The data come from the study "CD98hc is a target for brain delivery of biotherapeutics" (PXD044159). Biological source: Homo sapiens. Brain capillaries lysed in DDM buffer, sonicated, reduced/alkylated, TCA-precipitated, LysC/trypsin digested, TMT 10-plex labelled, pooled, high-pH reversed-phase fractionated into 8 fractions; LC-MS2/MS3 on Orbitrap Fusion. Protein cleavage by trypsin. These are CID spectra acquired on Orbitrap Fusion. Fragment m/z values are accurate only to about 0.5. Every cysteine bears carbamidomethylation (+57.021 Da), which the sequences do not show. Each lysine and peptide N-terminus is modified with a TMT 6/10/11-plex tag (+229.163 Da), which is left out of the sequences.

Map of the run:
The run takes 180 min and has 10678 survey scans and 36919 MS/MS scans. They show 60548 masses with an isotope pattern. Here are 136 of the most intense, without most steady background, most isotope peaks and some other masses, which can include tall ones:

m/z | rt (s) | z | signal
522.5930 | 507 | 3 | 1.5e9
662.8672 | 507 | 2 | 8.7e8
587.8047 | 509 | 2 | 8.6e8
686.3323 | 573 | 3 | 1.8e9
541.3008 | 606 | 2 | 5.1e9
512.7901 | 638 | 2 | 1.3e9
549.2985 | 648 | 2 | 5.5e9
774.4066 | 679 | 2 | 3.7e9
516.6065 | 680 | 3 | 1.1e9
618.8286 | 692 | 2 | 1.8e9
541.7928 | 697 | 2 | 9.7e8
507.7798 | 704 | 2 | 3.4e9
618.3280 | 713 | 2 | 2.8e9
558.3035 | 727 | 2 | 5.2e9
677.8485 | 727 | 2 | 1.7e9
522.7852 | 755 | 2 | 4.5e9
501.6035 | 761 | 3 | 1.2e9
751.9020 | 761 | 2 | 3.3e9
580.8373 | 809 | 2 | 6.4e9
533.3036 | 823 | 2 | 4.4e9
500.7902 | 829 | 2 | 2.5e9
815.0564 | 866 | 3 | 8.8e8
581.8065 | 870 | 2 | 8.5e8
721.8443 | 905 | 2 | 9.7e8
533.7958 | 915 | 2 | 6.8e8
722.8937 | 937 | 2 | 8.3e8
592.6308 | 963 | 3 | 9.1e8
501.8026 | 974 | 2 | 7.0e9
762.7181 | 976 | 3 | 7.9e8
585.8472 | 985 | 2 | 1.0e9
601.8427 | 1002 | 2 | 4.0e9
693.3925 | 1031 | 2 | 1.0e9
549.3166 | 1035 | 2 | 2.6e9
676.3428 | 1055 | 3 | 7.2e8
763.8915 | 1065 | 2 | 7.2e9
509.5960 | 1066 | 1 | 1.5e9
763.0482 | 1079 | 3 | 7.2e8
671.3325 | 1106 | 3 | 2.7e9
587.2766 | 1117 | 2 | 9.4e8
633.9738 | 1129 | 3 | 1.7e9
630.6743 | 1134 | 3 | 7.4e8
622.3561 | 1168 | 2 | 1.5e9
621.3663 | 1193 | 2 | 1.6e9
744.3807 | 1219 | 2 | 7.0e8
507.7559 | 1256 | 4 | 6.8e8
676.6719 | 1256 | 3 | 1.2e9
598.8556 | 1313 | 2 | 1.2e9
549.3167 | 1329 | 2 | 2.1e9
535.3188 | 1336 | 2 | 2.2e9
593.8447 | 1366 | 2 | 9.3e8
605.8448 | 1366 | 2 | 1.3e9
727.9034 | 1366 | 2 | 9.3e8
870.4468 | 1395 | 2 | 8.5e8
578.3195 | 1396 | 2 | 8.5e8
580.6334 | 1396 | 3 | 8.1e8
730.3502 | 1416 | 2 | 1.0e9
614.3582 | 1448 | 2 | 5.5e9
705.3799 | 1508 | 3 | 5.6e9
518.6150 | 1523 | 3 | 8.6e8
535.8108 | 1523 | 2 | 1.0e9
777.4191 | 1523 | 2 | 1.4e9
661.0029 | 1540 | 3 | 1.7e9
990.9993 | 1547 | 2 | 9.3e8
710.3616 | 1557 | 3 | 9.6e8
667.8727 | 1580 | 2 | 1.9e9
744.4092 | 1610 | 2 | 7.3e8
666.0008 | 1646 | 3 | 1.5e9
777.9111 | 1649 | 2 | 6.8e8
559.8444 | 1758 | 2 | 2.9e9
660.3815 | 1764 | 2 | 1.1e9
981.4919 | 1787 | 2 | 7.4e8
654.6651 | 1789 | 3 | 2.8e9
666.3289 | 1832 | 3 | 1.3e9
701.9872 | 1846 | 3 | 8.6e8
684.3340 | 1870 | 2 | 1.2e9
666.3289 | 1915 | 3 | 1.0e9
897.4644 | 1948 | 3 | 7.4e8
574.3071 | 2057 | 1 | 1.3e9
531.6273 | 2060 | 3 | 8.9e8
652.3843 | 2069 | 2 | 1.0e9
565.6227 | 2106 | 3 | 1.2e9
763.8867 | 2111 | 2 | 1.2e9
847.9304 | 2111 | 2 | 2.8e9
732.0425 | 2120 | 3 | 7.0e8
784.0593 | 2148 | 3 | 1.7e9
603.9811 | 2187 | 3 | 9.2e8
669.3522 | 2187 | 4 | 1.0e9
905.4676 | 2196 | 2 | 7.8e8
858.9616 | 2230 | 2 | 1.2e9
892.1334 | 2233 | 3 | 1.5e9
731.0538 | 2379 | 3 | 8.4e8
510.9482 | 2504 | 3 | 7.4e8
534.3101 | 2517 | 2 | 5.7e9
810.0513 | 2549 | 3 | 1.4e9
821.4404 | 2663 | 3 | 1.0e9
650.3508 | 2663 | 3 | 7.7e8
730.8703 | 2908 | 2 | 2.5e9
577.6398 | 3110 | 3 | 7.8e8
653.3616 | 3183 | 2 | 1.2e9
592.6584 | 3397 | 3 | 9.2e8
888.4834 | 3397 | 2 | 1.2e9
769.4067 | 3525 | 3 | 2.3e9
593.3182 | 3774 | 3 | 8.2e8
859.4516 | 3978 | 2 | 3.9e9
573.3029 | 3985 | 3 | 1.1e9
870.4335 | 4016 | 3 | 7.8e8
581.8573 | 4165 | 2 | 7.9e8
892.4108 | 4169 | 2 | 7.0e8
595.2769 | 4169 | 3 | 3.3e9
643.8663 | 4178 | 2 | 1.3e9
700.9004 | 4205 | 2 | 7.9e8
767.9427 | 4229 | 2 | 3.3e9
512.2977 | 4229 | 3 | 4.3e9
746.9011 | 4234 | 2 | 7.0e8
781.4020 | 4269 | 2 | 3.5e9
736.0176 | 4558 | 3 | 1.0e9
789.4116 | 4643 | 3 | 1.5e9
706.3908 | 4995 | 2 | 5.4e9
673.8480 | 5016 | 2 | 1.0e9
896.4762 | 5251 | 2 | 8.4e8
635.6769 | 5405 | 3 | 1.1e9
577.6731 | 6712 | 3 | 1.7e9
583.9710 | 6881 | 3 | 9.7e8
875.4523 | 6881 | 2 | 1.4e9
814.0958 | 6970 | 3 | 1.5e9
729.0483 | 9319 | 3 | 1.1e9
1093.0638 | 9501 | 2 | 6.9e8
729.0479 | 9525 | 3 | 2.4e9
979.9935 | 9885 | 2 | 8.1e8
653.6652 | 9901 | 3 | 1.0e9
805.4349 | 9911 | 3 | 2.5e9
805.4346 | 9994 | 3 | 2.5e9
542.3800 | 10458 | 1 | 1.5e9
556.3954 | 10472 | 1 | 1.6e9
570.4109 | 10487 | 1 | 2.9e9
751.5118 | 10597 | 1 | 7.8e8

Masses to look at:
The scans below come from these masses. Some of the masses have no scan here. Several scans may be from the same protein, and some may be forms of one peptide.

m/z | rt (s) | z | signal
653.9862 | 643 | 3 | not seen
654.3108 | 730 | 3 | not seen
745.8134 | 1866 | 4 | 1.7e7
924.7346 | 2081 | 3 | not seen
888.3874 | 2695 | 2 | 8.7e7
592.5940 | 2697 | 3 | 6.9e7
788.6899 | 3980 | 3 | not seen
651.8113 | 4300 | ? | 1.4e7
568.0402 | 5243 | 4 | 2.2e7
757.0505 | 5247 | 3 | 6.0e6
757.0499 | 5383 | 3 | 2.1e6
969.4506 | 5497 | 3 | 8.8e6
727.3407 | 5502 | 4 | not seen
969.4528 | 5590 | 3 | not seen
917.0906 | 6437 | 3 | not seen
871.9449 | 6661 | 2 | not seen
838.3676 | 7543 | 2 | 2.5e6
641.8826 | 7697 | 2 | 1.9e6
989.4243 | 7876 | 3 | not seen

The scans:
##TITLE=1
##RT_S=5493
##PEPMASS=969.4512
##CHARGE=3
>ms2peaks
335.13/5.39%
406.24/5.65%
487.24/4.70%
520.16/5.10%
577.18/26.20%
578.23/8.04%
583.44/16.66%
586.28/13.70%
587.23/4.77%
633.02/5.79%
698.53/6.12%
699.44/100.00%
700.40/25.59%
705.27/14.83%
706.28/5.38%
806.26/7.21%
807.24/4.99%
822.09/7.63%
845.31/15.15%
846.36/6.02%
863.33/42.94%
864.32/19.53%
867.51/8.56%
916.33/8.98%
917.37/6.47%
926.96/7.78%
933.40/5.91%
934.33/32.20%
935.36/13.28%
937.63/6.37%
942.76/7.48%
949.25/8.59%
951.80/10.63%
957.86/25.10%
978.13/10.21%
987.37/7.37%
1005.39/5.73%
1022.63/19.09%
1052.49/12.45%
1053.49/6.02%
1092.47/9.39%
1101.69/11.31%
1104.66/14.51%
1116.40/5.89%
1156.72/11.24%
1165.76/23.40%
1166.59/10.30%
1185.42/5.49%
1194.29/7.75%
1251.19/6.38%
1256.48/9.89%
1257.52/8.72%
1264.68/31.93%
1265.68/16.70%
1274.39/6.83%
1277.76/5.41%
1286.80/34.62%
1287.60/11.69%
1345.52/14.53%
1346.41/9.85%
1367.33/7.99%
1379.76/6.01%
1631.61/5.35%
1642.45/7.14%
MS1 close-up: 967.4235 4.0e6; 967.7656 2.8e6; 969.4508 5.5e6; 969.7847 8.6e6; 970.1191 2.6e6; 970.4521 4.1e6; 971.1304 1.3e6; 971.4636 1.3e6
Best candidate: EQVLPAGQIVN[+0.9840]CDCSAAGTQGNACR
Probability: 0.85
Alternative assignments: EQVLPAGQ[+0.9840]IVNCDCSAAGTQGNACR - 0.10
The peaks do not settle the modification site.
From: Laminin subunit alpha-5 (LAMA5, O15230)
Peak identities, assuming the first: 335.13 is y2, 406.24 is y3, 520.16 is y4, 577.18 is y5, 705.27 is y6, 806.26 is y7, 863.33 is y8, 934.33 is y9, 1005.39 is y10, 1092.47 is y11, 1642.45 is y15, 1104.66 is y21^2, 1274.39 is y24^2, 487.24 is b2, 586.28 is b3, 699.44 is b4, 867.51 is b6, 1052.49 is b8, 583.44 is b9^2, 1264.68 is b10, 1379.76 is b11, 951.80 is b15^2, 1022.63 is b17^2, 1101.69 is b19^2, 1194.29 is b21^2, 1251.19 is b22^2, 1286.80 is b23^2, 845.31 is y8-H2O, 916.33 is y9-H2O, 978.13 is b16-H2O^2, 1156.72 is b20-H2O^2, 1277.76 is b23-H2O^2, 1165.76 is b20^2 or b9, 578.23 is y5+i, 587.23 is b3+i, 700.40 is b4+i, 706.28 is y6+i, 864.32 is y8+i, 935.36 is y9+i, 1053.49 is b8+i, 1265.68 is b10+i

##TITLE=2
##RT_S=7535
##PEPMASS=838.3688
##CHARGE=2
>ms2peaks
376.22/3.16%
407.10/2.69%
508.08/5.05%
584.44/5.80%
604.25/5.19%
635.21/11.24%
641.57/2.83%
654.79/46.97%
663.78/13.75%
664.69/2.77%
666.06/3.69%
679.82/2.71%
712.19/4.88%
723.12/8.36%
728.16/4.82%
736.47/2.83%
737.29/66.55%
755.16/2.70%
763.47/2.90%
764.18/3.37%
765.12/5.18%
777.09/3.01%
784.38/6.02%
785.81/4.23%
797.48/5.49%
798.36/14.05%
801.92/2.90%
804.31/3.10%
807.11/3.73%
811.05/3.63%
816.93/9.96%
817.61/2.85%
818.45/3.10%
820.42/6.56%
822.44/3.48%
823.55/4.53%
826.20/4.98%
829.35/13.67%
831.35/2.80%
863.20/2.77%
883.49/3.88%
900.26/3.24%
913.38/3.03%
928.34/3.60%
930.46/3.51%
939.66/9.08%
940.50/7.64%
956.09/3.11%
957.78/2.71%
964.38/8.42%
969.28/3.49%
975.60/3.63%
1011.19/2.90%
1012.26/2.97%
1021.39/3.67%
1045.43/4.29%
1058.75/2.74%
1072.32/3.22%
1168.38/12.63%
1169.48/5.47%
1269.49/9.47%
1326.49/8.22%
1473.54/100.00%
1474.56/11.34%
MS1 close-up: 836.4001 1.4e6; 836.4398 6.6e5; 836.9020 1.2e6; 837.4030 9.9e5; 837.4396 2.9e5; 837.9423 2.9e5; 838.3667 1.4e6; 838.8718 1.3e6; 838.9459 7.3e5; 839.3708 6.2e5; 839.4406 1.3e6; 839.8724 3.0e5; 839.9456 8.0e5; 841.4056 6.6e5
Best candidate: CDVCAEGFTGFPS
Probability: 0.99
From: Laminin subunit alpha-5 (LAMA5, O15230)
Peak identities: 407.10 is y4, 508.08 is y5, 712.19 is y7, 1072.32 is y10, 604.25 is b3, 764.18 is b4, 964.38 is b6, 1021.39 is b7, 1168.38 is b8, 1269.49 is b9, 1326.49 is b10, 1473.54 is b11, 829.35 is precursor-H2O^2, 1169.48 is b8+i, 1474.56 is b11+i

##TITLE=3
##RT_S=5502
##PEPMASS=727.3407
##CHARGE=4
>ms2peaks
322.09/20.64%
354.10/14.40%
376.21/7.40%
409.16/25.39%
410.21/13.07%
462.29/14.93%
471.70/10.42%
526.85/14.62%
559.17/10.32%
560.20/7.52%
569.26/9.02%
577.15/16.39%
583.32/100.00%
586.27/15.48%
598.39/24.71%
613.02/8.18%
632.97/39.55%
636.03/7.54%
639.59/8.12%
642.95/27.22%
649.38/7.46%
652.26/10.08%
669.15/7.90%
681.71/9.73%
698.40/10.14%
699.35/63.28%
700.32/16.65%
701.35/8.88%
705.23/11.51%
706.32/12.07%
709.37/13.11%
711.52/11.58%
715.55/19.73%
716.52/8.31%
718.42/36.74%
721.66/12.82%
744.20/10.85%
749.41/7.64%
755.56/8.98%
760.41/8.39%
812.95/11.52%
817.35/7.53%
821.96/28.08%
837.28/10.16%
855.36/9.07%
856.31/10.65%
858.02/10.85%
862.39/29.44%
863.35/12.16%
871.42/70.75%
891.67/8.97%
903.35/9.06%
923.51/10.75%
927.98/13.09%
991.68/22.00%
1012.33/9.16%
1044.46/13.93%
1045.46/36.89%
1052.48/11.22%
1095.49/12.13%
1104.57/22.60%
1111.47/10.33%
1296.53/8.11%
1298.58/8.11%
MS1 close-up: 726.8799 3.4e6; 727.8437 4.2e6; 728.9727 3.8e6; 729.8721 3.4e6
The same neutral mass as scan 1, in a different charge state and at about the same time. Recurring here: scan 1's b3, b4, b8, b9^2, y5, y6 and y21^2.
Best candidate: EQVLPAGQIVN[+0.9840]CDCSAAGTQGNACR
Probability: 0.75
Alternative assignments: EQVLPAGQIVNCDCSAAGTQ[+0.9840]GNACR - 0.05
The peaks do not settle the modification site.
From: Laminin subunit alpha-5 (LAMA5, O15230), if the peptide is right
Peak identities, assuming the first: 577.15 is y5, 705.23 is y6, 821.96 is y15^2, 871.42 is y16^2, 927.98 is y17^2, 1104.57 is y21^2, 586.27 is b3, 699.35 is b4, 1052.48 is b8, 583.32 is b9^2, 632.97 is b10^2, 559.17 is y5-H2O, 569.26 is b3-NH3, 700.32 is b4+i

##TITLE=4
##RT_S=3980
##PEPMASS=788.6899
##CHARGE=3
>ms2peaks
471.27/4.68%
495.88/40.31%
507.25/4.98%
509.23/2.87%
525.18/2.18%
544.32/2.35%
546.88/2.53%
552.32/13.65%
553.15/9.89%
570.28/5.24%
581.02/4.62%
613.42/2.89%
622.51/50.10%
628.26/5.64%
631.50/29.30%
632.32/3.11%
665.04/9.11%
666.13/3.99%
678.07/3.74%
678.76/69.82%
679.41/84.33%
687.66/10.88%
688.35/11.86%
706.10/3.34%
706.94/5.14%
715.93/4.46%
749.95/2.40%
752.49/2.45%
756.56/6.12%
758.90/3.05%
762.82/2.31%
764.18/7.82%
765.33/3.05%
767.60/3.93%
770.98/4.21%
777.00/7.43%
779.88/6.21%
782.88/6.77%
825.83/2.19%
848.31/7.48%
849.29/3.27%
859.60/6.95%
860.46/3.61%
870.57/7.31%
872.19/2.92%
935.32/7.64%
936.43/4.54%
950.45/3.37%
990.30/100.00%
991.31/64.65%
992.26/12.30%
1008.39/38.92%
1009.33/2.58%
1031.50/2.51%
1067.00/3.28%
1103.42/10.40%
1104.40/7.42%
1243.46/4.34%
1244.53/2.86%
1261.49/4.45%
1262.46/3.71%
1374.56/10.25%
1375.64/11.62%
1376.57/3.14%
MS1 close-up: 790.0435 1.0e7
Best candidate: QLCGCSPAGTLPEGCDEAGR
Probability: 0.99
From: Laminin subunit alpha-5 (LAMA5, O15230)
Peak identities: 764.18 is y7, 990.30 is y9, 495.88 is y9^2, 552.32 is y10^2, 758.90 is y15^2, 471.27 is b2, 688.35 is b4, 848.31 is b5, 935.32 is b6, 1374.56 is b11, 687.66 is b11^2, 1031.50 is b17^2, 1067.00 is b18^2, 678.76 is b11-H2O^2, 622.51 is b10-H2O^2 or y12-H2O^2, 631.50 is b10^2 or y12^2, 1103.42 is y10 or b8, 765.33 is y7+i, 849.29 is b5+i, 936.43 is b6+i, 991.31 is y9+i

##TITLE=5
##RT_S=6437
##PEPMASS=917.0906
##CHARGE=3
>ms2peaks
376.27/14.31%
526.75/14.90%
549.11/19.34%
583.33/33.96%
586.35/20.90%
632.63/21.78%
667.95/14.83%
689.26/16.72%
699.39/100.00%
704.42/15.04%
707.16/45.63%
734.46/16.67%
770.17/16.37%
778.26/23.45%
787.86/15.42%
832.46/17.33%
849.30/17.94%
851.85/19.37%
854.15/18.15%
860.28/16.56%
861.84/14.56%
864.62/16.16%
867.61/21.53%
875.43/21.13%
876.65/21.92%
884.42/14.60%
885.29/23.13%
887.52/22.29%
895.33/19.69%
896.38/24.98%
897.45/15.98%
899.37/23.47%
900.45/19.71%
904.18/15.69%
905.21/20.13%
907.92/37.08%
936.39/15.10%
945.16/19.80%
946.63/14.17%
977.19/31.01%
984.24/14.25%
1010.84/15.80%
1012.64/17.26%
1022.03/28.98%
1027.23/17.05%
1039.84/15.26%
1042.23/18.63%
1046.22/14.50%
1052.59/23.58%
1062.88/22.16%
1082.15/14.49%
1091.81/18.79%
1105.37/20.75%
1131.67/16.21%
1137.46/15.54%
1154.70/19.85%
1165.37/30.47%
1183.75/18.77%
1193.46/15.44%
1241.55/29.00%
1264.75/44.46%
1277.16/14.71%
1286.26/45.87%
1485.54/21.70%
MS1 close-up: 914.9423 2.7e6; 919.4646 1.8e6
Relative to scan 1, the neutral mass is about 157.08 Da lighter. Shared peaks include that scan's b3, b4, b6, b8, b9^2 and b10. Shifted by that mass: that scan's y15 to 1485.54 (y14 here).
Best candidate: EQVLPAGQIVNCDCSAAGTQGNAC
Probability: 0.90
From: Laminin subunit alpha-5 (LAMA5, O15230)
Peak identities: 549.11 is y5, 707.16 is y7, 778.26 is y8, 849.30 is y9, 936.39 is y10, 1485.54 is y14, 586.35 is b3, 699.39 is b4, 867.61 is b6, 1052.59 is b8, 583.33 is b9^2, 1264.75 is b10, 770.17 is b12^2, 907.92 is b14^2, 1022.03 is b17^2, 1165.37 is b20^2, 1286.26 is b23^2, 689.26 is y7-H2O, 1241.55 is b22-H2O^2, 1277.16 is b23-H2O^2, 1193.46 is y12-H2O or b21^2

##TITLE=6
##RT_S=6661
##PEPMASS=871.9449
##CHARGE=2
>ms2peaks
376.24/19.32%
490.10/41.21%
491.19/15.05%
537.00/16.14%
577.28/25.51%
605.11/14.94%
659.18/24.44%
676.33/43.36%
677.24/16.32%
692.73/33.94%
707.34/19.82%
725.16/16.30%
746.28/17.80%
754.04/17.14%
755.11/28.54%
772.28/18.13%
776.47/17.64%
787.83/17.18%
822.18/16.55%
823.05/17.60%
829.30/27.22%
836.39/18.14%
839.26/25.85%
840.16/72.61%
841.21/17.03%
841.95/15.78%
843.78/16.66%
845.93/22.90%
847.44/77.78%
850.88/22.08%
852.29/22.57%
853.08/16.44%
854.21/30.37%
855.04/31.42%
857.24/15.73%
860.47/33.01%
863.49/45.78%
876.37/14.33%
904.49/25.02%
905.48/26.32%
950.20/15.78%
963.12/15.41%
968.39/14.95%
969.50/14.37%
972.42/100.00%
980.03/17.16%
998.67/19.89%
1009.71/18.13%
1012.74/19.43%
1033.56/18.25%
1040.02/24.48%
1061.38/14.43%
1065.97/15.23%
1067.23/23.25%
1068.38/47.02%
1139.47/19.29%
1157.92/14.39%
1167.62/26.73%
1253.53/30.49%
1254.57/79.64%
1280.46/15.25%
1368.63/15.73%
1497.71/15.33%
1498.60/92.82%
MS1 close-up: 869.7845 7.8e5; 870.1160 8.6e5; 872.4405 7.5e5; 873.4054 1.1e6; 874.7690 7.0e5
Best candidate: YALVVEYAN[+0.9840]EDAR
Probability: 0.80
From: Laminin subunit alpha-5 (LAMA5, O15230), if the peptide is right
Peak identities: 490.10 is y4, 605.11 is y5, 839.26 is y7, 968.39 is y8, 1067.23 is y9, 577.28 is b3, 904.49 is b6, 1253.53 is b9, 1497.71 is b11, 659.18 is y6-NH3, 676.33 is b4 or y6, 491.19 is y4+i

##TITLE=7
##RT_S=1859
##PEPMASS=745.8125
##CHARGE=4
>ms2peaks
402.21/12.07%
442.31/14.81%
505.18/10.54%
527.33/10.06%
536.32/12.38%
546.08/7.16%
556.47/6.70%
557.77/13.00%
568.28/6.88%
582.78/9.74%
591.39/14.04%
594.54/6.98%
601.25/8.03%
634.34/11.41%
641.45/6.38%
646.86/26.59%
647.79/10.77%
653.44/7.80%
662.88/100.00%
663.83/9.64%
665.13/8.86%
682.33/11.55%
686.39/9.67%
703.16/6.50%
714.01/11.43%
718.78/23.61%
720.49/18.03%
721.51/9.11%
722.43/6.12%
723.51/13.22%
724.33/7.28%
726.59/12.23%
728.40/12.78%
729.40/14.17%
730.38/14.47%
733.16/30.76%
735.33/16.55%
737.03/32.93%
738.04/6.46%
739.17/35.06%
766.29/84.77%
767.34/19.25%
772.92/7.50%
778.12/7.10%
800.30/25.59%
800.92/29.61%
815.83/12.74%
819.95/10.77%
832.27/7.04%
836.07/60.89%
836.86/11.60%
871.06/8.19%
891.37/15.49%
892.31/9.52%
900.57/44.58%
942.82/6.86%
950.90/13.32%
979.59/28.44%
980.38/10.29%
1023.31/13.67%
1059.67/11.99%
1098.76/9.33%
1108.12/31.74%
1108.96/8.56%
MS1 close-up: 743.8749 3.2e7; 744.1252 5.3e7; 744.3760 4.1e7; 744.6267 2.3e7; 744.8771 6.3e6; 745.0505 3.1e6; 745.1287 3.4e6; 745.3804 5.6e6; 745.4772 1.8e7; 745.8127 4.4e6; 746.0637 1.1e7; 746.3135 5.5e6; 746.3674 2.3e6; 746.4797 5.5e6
Best candidate: CDCTPCGTEACDPHSGHCLCK
Probability: 0.99
From: Laminin subunit alpha-5 (LAMA5, O15230)
Peak identities: 536.32 is y2, 546.08 is y7^2, 662.88 is y9^2, 720.49 is y10^2, 800.30 is y11^2, 836.07 is y12^2, 557.77 is y12^3, 900.57 is y13^2, 950.90 is y14^2, 979.59 is y15^2, 653.44 is y15^3, 1059.67 is y16^2, 1108.12 is y17^2, 739.17 is y17^3, 772.92 is y18^3, 505.18 is b2, 665.13 is b3, 766.29 is b4, 1023.31 is b6, 778.12 is b18^3, 767.34 is b4+i

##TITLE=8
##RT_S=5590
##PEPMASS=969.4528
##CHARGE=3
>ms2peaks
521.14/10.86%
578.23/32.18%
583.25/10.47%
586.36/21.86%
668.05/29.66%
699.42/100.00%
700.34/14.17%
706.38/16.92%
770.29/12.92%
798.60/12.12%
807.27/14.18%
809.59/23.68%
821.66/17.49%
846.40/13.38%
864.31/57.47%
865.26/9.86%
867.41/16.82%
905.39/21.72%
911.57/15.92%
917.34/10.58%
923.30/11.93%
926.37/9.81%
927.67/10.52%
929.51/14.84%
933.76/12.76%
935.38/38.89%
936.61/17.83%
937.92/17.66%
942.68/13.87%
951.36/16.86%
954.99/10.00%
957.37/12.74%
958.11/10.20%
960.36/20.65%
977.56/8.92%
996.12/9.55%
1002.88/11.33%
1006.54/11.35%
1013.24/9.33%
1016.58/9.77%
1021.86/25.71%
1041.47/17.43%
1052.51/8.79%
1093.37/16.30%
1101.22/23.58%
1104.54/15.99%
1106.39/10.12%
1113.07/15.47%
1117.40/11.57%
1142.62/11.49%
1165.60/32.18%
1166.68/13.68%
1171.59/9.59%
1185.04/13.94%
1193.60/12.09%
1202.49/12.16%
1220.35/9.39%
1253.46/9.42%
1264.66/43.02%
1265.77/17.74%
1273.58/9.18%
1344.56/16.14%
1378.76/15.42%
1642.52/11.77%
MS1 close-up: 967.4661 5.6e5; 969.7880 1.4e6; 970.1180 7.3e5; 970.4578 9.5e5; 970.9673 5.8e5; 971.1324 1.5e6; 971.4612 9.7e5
The same precursor as scan 1, but 2 min later. A modification may sit on another residue here, which would move the fragments between the two sites. Recurring here: that scan's b3, b4, b6, b8, b10, b19^2, y15 and y21^2.
Best candidate: EQVLPAGQIVNCDCSAAGTQGN[+0.9840]ACR
Probability: 0.95
From: Laminin subunit alpha-5 (LAMA5, O15230)
Peak identities: 521.14 is y4, 578.23 is y5, 706.38 is y6, 807.27 is y7, 864.31 is y8, 935.38 is y9, 1006.54 is y10, 1093.37 is y11, 1253.46 is y12, 1642.52 is y15, 821.66 is y15^2, 1104.54 is y21^2, 586.36 is b3, 699.42 is b4, 867.41 is b6, 1052.51 is b8, 1165.60 is b9, 1264.66 is b10, 1378.76 is b11, 1021.86 is b17^2, 1101.22 is b19^2, 1193.60 is b21^2, 917.34 is y9-H2O, 977.56 is b16-H2O^2, 1041.47 is b18-H2O^2, 700.34 is b4+i, 865.26 is y8+i, 1166.68 is b9+i, 1265.77 is b10+i

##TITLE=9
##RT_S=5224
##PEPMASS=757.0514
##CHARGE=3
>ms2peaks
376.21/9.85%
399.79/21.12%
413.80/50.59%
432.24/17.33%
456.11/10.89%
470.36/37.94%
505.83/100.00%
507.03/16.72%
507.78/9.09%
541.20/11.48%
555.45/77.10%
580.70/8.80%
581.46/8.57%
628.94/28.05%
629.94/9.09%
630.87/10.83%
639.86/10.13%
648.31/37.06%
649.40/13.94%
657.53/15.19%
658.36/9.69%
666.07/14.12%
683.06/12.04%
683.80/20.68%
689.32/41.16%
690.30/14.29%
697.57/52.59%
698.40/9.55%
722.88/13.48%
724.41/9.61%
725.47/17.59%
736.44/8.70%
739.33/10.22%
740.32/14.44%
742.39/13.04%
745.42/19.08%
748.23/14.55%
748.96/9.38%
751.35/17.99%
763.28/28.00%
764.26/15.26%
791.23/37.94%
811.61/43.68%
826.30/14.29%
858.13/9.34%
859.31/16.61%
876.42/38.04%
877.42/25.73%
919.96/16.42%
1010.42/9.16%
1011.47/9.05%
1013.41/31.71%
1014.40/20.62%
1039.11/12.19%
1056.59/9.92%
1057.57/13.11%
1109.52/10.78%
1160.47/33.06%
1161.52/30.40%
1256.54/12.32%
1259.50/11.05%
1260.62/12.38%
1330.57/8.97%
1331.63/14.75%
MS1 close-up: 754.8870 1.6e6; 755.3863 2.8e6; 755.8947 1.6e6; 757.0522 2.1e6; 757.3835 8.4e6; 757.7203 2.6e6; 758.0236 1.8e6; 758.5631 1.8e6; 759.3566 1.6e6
Best candidate: DTQDHLAVFHLDSEASVR
Probability: 0.99
From: Laminin subunit alpha-5 (LAMA5, O15230)
Peak identities: 432.24 is y4, 648.31 is y6, 763.28 is y7, 876.42 is y8, 1013.41 is y9, 1160.47 is y10, 580.70 is y10^2, 1259.50 is y11, 1330.57 is y12, 722.88 is y13^2, 791.23 is y14^2, 689.32 is b4, 826.30 is b5, 413.80 is b5^2, 470.36 is b6^2, 1010.42 is b7, 505.83 is b7^2, 1109.52 is b8, 555.45 is b8^2, 1256.54 is b9, 628.94 is b9^2, 697.57 is b10^2, 811.61 is b12^2, 1039.11 is b17-H2O^2, 666.07 is y12^2 or b16^3, 751.35 is precursor-H2O^3, 649.40 is y6+i, 690.30 is b4+i, 764.26 is y7+i, 877.42 is y8+i, 1014.40 is y9+i, 1161.52 is y10+i

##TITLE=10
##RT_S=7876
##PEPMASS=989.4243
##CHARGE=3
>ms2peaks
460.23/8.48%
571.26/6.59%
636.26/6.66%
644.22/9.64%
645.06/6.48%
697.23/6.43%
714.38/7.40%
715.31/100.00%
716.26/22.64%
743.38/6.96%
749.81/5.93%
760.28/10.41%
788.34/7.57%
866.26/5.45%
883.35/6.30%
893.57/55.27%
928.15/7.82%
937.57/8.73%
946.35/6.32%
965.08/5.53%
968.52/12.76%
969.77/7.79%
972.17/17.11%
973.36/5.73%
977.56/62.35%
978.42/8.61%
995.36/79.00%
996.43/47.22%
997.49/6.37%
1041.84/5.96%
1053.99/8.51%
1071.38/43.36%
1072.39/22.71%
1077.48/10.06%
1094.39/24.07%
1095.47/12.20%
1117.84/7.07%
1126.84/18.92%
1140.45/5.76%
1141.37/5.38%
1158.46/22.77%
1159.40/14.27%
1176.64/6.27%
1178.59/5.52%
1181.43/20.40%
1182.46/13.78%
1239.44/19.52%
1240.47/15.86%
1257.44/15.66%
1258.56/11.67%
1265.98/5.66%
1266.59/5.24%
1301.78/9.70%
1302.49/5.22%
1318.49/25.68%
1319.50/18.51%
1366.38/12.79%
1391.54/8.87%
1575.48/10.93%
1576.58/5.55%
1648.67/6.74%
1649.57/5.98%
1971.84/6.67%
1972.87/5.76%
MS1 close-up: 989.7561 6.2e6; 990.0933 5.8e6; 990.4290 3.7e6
Best candidate: DDPSAPCVSCPCPLSVPSNNFAEGC
Probability: 0.99
From: Laminin subunit alpha-5 (LAMA5, O15230)
Peak identities: 995.36 is y9, 1094.39 is y10, 1181.43 is y11, 1391.54 is y13, 1648.67 is y15, 460.23 is b2, 644.22 is b4, 715.31 is b5, 1071.38 is b8, 1158.46 is b9, 1318.49 is b10, 1575.48 is b12, 788.34 is b12^2, 893.57 is b14^2, 1971.84 is b16, 1265.98 is b21^2, 1301.78 is b22^2, 1366.38 is b23^2, 1302.49 is y24-H2O^2, 1140.45 is b9-H2O, 977.56 is b16-H2O^2, 1257.44 is b21-H2O^2 or b21-NH3^2, 716.26 is b5+i, 996.43 is y9+i, 1072.39 is b8+i, 1095.47 is y10+i, 1159.40 is b9+i, 1182.46 is y11+i, 1319.50 is b10+i, 1576.58 is b12+i, 1649.57 is y15+i, 1972.87 is b16+i

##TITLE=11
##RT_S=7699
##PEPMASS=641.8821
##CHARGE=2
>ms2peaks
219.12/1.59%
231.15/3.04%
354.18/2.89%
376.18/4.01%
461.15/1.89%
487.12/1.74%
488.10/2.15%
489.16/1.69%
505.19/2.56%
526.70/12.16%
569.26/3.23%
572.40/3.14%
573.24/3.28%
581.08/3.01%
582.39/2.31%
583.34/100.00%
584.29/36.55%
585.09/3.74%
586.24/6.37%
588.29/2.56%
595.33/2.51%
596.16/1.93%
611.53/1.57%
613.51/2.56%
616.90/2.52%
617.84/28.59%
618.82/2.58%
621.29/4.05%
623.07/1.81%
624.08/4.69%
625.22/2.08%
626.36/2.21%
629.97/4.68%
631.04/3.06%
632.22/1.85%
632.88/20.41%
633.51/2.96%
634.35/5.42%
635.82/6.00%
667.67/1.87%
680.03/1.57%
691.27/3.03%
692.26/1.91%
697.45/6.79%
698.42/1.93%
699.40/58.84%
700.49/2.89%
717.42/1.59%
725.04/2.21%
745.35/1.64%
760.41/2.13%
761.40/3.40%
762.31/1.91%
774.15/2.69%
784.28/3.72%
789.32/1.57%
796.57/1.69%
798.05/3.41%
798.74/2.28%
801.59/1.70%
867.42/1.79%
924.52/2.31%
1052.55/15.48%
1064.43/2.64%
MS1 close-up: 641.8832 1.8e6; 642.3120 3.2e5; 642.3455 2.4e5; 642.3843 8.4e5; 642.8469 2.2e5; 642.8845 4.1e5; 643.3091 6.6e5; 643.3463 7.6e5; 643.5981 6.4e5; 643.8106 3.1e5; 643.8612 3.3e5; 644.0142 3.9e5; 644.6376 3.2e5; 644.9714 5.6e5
Relative to scan 5, the neutral mass is about 1466.50 Da lighter. The peaks in common include that scan's b3, b4 and b8.
Best candidate: EQVLPAGQIV
Probability: 0.99
From: Laminin subunit alpha-5 (LAMA5, O15230)
Peak identities: 231.15 is y2, 584.29 is y6, 697.45 is y7, 586.24 is b3, 699.40 is b4, 1052.55 is b8, 569.26 is b3-NH3, 632.88 is precursor-H2O^2, 698.42 is y7+i, 700.49 is b4+i

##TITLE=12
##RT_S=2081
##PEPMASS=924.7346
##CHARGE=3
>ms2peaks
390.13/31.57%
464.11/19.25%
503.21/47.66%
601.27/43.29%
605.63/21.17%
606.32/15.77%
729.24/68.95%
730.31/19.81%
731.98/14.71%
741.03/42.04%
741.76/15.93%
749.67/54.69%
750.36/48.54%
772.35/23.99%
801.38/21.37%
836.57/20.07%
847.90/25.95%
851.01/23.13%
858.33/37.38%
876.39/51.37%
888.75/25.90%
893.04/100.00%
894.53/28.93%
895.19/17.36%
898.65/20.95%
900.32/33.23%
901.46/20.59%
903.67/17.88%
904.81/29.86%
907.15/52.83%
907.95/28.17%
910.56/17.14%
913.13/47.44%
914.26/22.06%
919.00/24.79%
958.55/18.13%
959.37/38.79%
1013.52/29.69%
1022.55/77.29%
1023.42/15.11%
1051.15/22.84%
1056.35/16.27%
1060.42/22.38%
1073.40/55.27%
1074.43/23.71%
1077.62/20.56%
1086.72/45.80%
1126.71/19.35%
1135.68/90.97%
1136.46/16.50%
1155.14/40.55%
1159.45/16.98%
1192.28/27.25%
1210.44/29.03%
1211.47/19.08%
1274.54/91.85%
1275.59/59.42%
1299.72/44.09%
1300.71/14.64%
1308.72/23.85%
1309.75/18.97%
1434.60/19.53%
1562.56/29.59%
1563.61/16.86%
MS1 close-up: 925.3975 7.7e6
Best candidate: CLPGSGVCVDCQHNTEGAHCER
Probability: 0.99
From: Laminin subunit alpha-5 (LAMA5, O15230)
Peak identities: 464.11 is y3, 601.27 is y4, 729.24 is y6, 858.33 is y7, 959.37 is y8, 1073.40 is y9, 1210.44 is y10, 749.67 is y12^2, 1135.68 is y20^2, 390.13 is b1, 503.21 is b2, 801.38 is b6, 900.32 is b7, 1060.42 is b8, 1159.45 is b9, 1274.54 is b10, 1434.60 is b11, 1562.56 is b12, 907.15 is b14^2, 1022.55 is b16^2, 1051.15 is b17^2, 1155.14 is b19^2, 1299.72 is b21^2, 1056.35 is y9-NH3, 847.90 is y14-H2O^2, 1013.52 is b16-H2O^2, 1086.72 is b18^2 or y19^2, 919.00 is precursor-H2O^3, 730.31 is y6+i, 901.46 is b7+i, 1074.43 is y9+i, 1211.47 is y10+i, 1275.59 is b10+i, 1563.61 is b12+i

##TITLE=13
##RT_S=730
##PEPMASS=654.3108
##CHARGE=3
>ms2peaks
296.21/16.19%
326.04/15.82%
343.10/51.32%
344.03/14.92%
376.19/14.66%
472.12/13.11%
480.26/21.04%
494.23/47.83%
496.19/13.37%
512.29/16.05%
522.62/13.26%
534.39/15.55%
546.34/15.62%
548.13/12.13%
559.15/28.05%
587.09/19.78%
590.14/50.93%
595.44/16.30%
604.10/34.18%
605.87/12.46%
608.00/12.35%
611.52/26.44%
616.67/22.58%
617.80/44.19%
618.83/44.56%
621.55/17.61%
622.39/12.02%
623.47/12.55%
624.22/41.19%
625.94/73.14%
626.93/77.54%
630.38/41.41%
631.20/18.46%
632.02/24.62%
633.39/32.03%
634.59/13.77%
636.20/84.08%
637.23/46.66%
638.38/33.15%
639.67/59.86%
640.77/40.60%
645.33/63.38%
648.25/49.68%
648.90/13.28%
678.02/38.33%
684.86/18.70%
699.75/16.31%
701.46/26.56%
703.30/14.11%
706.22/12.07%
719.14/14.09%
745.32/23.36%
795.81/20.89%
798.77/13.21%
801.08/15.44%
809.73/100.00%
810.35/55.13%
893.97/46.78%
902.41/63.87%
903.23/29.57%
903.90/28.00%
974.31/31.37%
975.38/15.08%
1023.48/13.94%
Best candidate: CRPN[+0.9840]TQGPTCSEPAR
Probability: 0.45
Alternative assignments: CRPNTQ[+0.9840]GPTCSEPAR - 0.40; CR[+0.9840]PNTQGPTCSEPAR - 0.10
The peaks do not settle the modification site.
From: Laminin subunit alpha-5 (LAMA5, O15230)
Peak identities, assuming the first: 343.10 is y3, 472.12 is y4, 559.15 is y5, 719.14 is y6, 974.31 is y9, 546.34 is b2, 494.23 is b6^2, 522.62 is b7^2, 745.32 is b11^2, 809.73 is b12^2, 893.97 is b14^2, 801.08 is b12-H2O^2, 975.38 is y9+i

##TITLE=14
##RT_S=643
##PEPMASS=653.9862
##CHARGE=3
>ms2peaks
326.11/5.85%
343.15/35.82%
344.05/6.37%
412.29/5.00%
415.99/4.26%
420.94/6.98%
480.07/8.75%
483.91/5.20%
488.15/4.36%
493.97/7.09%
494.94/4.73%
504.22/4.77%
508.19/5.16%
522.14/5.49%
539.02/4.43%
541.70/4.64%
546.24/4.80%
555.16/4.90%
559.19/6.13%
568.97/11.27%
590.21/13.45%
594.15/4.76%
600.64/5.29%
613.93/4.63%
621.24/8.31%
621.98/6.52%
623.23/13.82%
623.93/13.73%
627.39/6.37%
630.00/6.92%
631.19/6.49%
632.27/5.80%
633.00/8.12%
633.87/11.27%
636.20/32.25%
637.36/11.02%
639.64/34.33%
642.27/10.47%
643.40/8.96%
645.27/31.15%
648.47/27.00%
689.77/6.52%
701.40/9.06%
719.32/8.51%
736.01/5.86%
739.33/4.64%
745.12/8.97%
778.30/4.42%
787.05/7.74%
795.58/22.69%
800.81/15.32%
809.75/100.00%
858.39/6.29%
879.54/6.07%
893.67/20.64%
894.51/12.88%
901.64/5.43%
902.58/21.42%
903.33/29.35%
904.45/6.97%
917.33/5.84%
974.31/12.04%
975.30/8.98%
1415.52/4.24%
Best candidate: CRPNTQGPTCSEPAR
Probability: 0.90
From: Laminin subunit alpha-5 (LAMA5, O15230)
Peak identities: 343.15 is y3, 559.19 is y5, 719.32 is y6, 917.33 is y8, 974.31 is y9, 546.24 is b2, 858.39 is b5, 522.14 is b7^2, 621.24 is b9^2, 701.40 is b10^2, 745.12 is b11^2, 809.75 is b12^2, 893.67 is b14^2, 326.11 is y3-NH3, 739.33 is b4-H2O, 800.81 is b12-NH3^2 or b12-H2O^2, 975.30 is y9+i

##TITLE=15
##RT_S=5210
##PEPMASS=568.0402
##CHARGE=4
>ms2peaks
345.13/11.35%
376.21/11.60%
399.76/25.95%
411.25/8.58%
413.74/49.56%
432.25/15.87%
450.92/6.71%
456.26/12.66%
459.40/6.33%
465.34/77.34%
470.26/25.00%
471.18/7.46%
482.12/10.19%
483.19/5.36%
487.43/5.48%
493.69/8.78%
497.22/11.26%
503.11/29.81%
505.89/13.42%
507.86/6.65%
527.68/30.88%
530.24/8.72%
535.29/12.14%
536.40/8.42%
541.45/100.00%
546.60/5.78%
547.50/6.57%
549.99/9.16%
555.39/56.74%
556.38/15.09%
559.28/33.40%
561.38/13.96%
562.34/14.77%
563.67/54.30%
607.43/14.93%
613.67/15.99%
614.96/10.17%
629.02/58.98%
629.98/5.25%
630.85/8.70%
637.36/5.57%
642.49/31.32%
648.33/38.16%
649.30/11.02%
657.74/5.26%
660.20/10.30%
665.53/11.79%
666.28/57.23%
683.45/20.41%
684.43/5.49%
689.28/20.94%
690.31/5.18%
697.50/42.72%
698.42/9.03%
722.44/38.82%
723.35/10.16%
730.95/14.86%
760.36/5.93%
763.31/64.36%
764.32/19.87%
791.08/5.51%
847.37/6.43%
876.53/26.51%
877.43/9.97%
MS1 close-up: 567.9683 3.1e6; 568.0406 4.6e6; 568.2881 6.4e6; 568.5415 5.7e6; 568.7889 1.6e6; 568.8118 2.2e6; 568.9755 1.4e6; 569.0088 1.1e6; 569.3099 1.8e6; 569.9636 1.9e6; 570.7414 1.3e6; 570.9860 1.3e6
Same neutral mass as scan 9, in a different charge state and at about the same time. Recurring here: that scan's b9^2, b10^2, y4, y6, y7, y8, y13^2 and y14^2.
Best candidate: DTQDHLAVFHLDSEASVR
Probability: 0.99
From: Laminin subunit alpha-5 (LAMA5, O15230)
Peak identities: 432.25 is y4, 561.38 is y5, 648.33 is y6, 763.31 is y7, 876.53 is y8, 722.44 is y13^2, 791.08 is y14^2, 527.68 is y14^3, 642.49 is y17^3, 689.28 is b4, 413.74 is b5^2, 470.26 is b6^2, 505.89 is b7^2, 555.39 is b8^2, 629.02 is b9^2, 697.50 is b10^2, 465.34 is b10^3, 541.45 is b12^3, 666.28 is y12^2 or b16^3, 563.67 is precursor-H2O^4, 649.30 is y6+i, 690.31 is b4+i, 764.32 is y7+i, 877.43 is y8+i

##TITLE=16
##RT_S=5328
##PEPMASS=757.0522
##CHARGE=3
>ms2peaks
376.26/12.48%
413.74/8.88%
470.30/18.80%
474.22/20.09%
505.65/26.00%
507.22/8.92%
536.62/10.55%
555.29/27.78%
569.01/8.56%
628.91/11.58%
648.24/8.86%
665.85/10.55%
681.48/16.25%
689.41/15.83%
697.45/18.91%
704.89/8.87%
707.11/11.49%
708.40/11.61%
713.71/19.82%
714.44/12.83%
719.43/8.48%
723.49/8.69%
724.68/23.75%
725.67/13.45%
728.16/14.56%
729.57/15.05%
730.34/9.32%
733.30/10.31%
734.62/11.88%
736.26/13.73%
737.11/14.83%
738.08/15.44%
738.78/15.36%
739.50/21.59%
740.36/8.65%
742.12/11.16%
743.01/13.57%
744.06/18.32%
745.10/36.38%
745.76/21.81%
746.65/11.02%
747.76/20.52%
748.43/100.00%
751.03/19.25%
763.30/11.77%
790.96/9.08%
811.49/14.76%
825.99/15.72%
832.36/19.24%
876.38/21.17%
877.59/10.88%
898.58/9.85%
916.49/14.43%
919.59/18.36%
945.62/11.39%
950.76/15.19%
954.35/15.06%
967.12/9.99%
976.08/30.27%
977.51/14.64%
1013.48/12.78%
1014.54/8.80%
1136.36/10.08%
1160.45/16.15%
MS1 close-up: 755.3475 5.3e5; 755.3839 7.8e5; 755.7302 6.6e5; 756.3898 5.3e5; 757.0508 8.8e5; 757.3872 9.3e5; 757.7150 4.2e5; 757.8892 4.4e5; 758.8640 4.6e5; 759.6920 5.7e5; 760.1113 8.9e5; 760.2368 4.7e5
Same precursor as scan 9, but 2 min later. Recurring here: that scan's b10^2, b12^2, y6, y7, y8, y9, y10 and y14^2.
Best candidate: DTQDHLAVFHLDSEASVR
Probability: 0.99
From: Laminin subunit alpha-5 (LAMA5, O15230)
Peak identities: 648.24 is y6, 763.30 is y7, 876.38 is y8, 1013.48 is y9, 507.22 is y9^2, 1160.45 is y10, 665.85 is y12^2, 790.96 is y14^2, 413.74 is b5^2, 470.30 is b6^2, 505.65 is b7^2, 555.29 is b8^2, 628.91 is b9^2, 697.45 is b10^2, 811.49 is b12^2, 919.59 is b14^2, 745.10 is b11-H2O^2, 1014.54 is y9+i

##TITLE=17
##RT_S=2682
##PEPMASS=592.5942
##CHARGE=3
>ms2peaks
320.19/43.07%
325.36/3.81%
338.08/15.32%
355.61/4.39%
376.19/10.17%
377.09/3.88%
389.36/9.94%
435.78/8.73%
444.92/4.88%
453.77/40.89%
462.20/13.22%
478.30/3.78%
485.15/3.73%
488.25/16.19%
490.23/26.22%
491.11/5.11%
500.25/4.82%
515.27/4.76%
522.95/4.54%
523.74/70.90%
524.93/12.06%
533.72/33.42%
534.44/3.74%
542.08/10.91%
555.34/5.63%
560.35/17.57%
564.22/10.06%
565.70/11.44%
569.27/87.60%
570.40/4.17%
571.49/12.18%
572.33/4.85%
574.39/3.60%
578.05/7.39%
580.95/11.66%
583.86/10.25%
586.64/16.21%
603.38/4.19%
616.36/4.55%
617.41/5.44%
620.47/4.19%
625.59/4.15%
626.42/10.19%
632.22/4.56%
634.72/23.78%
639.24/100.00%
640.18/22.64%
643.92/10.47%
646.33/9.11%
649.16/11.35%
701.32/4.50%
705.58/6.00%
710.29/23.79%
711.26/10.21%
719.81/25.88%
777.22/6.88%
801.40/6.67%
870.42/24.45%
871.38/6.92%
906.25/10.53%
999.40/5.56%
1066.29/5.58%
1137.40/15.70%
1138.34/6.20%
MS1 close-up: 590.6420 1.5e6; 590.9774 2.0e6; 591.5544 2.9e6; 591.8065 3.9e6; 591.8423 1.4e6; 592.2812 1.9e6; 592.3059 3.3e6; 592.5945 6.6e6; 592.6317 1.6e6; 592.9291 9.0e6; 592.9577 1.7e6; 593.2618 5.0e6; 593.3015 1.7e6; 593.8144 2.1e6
Best candidate: GDSCQECAPGFYR
Probability: 0.99
From: Laminin subunit alpha-5 (LAMA5, O15230)
Peak identities: 338.08 is y2, 485.15 is y3, 542.08 is y4, 639.24 is y5, 710.29 is y6, 355.61 is y6^2, 870.42 is y7, 435.78 is y7^2, 999.40 is y8, 500.25 is y8^2, 564.22 is y9^2, 649.16 is b4, 777.22 is b5, 906.25 is b6, 453.77 is b6^2, 1066.29 is b7, 533.72 is b7^2, 1137.40 is b8, 569.27 is b8^2, 646.33 is b10^2, 719.81 is b11^2, 801.40 is b12^2, 560.35 is b8-H2O^2, 320.19 is y5^2 or y2-H2O, 586.64 is precursor-H2O^3, 640.18 is y5+i, 711.26 is y6+i, 871.38 is y7+i, 1138.34 is b8+i

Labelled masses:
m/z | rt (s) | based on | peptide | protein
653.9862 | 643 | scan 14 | CRPNTQGPTCSEPAR | LAMA5
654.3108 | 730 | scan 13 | CRPN[+0.9840]TQGPTCSEPAR (site uncertain) | LAMA5
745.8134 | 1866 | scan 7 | CDCTPCGTEACDPHSGHCLCK | LAMA5
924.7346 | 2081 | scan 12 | CLPGSGVCVDCQHNTEGAHCER | LAMA5
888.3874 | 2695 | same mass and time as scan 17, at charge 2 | GDSCQECAPGFYR | LAMA5
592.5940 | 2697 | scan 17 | GDSCQECAPGFYR | LAMA5
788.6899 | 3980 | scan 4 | QLCGCSPAGTLPEGCDEAGR | LAMA5
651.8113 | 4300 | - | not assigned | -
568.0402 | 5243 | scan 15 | DTQDHLAVFHLDSEASVR | LAMA5
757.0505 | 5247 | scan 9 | DTQDHLAVFHLDSEASVR | LAMA5
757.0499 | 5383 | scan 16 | DTQDHLAVFHLDSEASVR | LAMA5
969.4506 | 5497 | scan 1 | EQVLPAGQIVN[+0.9840]CDCSAAGTQGNACR (site uncertain) | LAMA5
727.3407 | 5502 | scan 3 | EQVLPAGQIVN[+0.9840]CDCSAAGTQGNACR (uncertain) | LAMA5, if the peptide is right
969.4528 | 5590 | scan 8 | EQVLPAGQIVNCDCSAAGTQGN[+0.9840]ACR | LAMA5
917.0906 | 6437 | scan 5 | EQVLPAGQIVNCDCSAAGTQGNAC | LAMA5
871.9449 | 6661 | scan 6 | YALVVEYAN[+0.9840]EDAR (uncertain) | LAMA5, if the peptide is right
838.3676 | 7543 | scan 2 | CDVCAEGFTGFPS | LAMA5
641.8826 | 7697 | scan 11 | EQVLPAGQIV | LAMA5
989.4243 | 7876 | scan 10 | DDPSAPCVSCPCPLSVPSNNFAEGC | LAMA5

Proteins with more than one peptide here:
- Scans 1, 2, 4, 5, 7, 8, 9, 10, 11, 12, 13, 14, 15, 16 and 17: 11 peptides of Laminin subunit alpha-5 (LAMA5, O15230). These scans cover residues 458-470, 483-507, 585-604, 850-864, 1157-1174, 1839-1851, 1873-1894, 1904-1928 and 2023-2043 of its 3695 residues. Scans 3 and 6 may belong here too.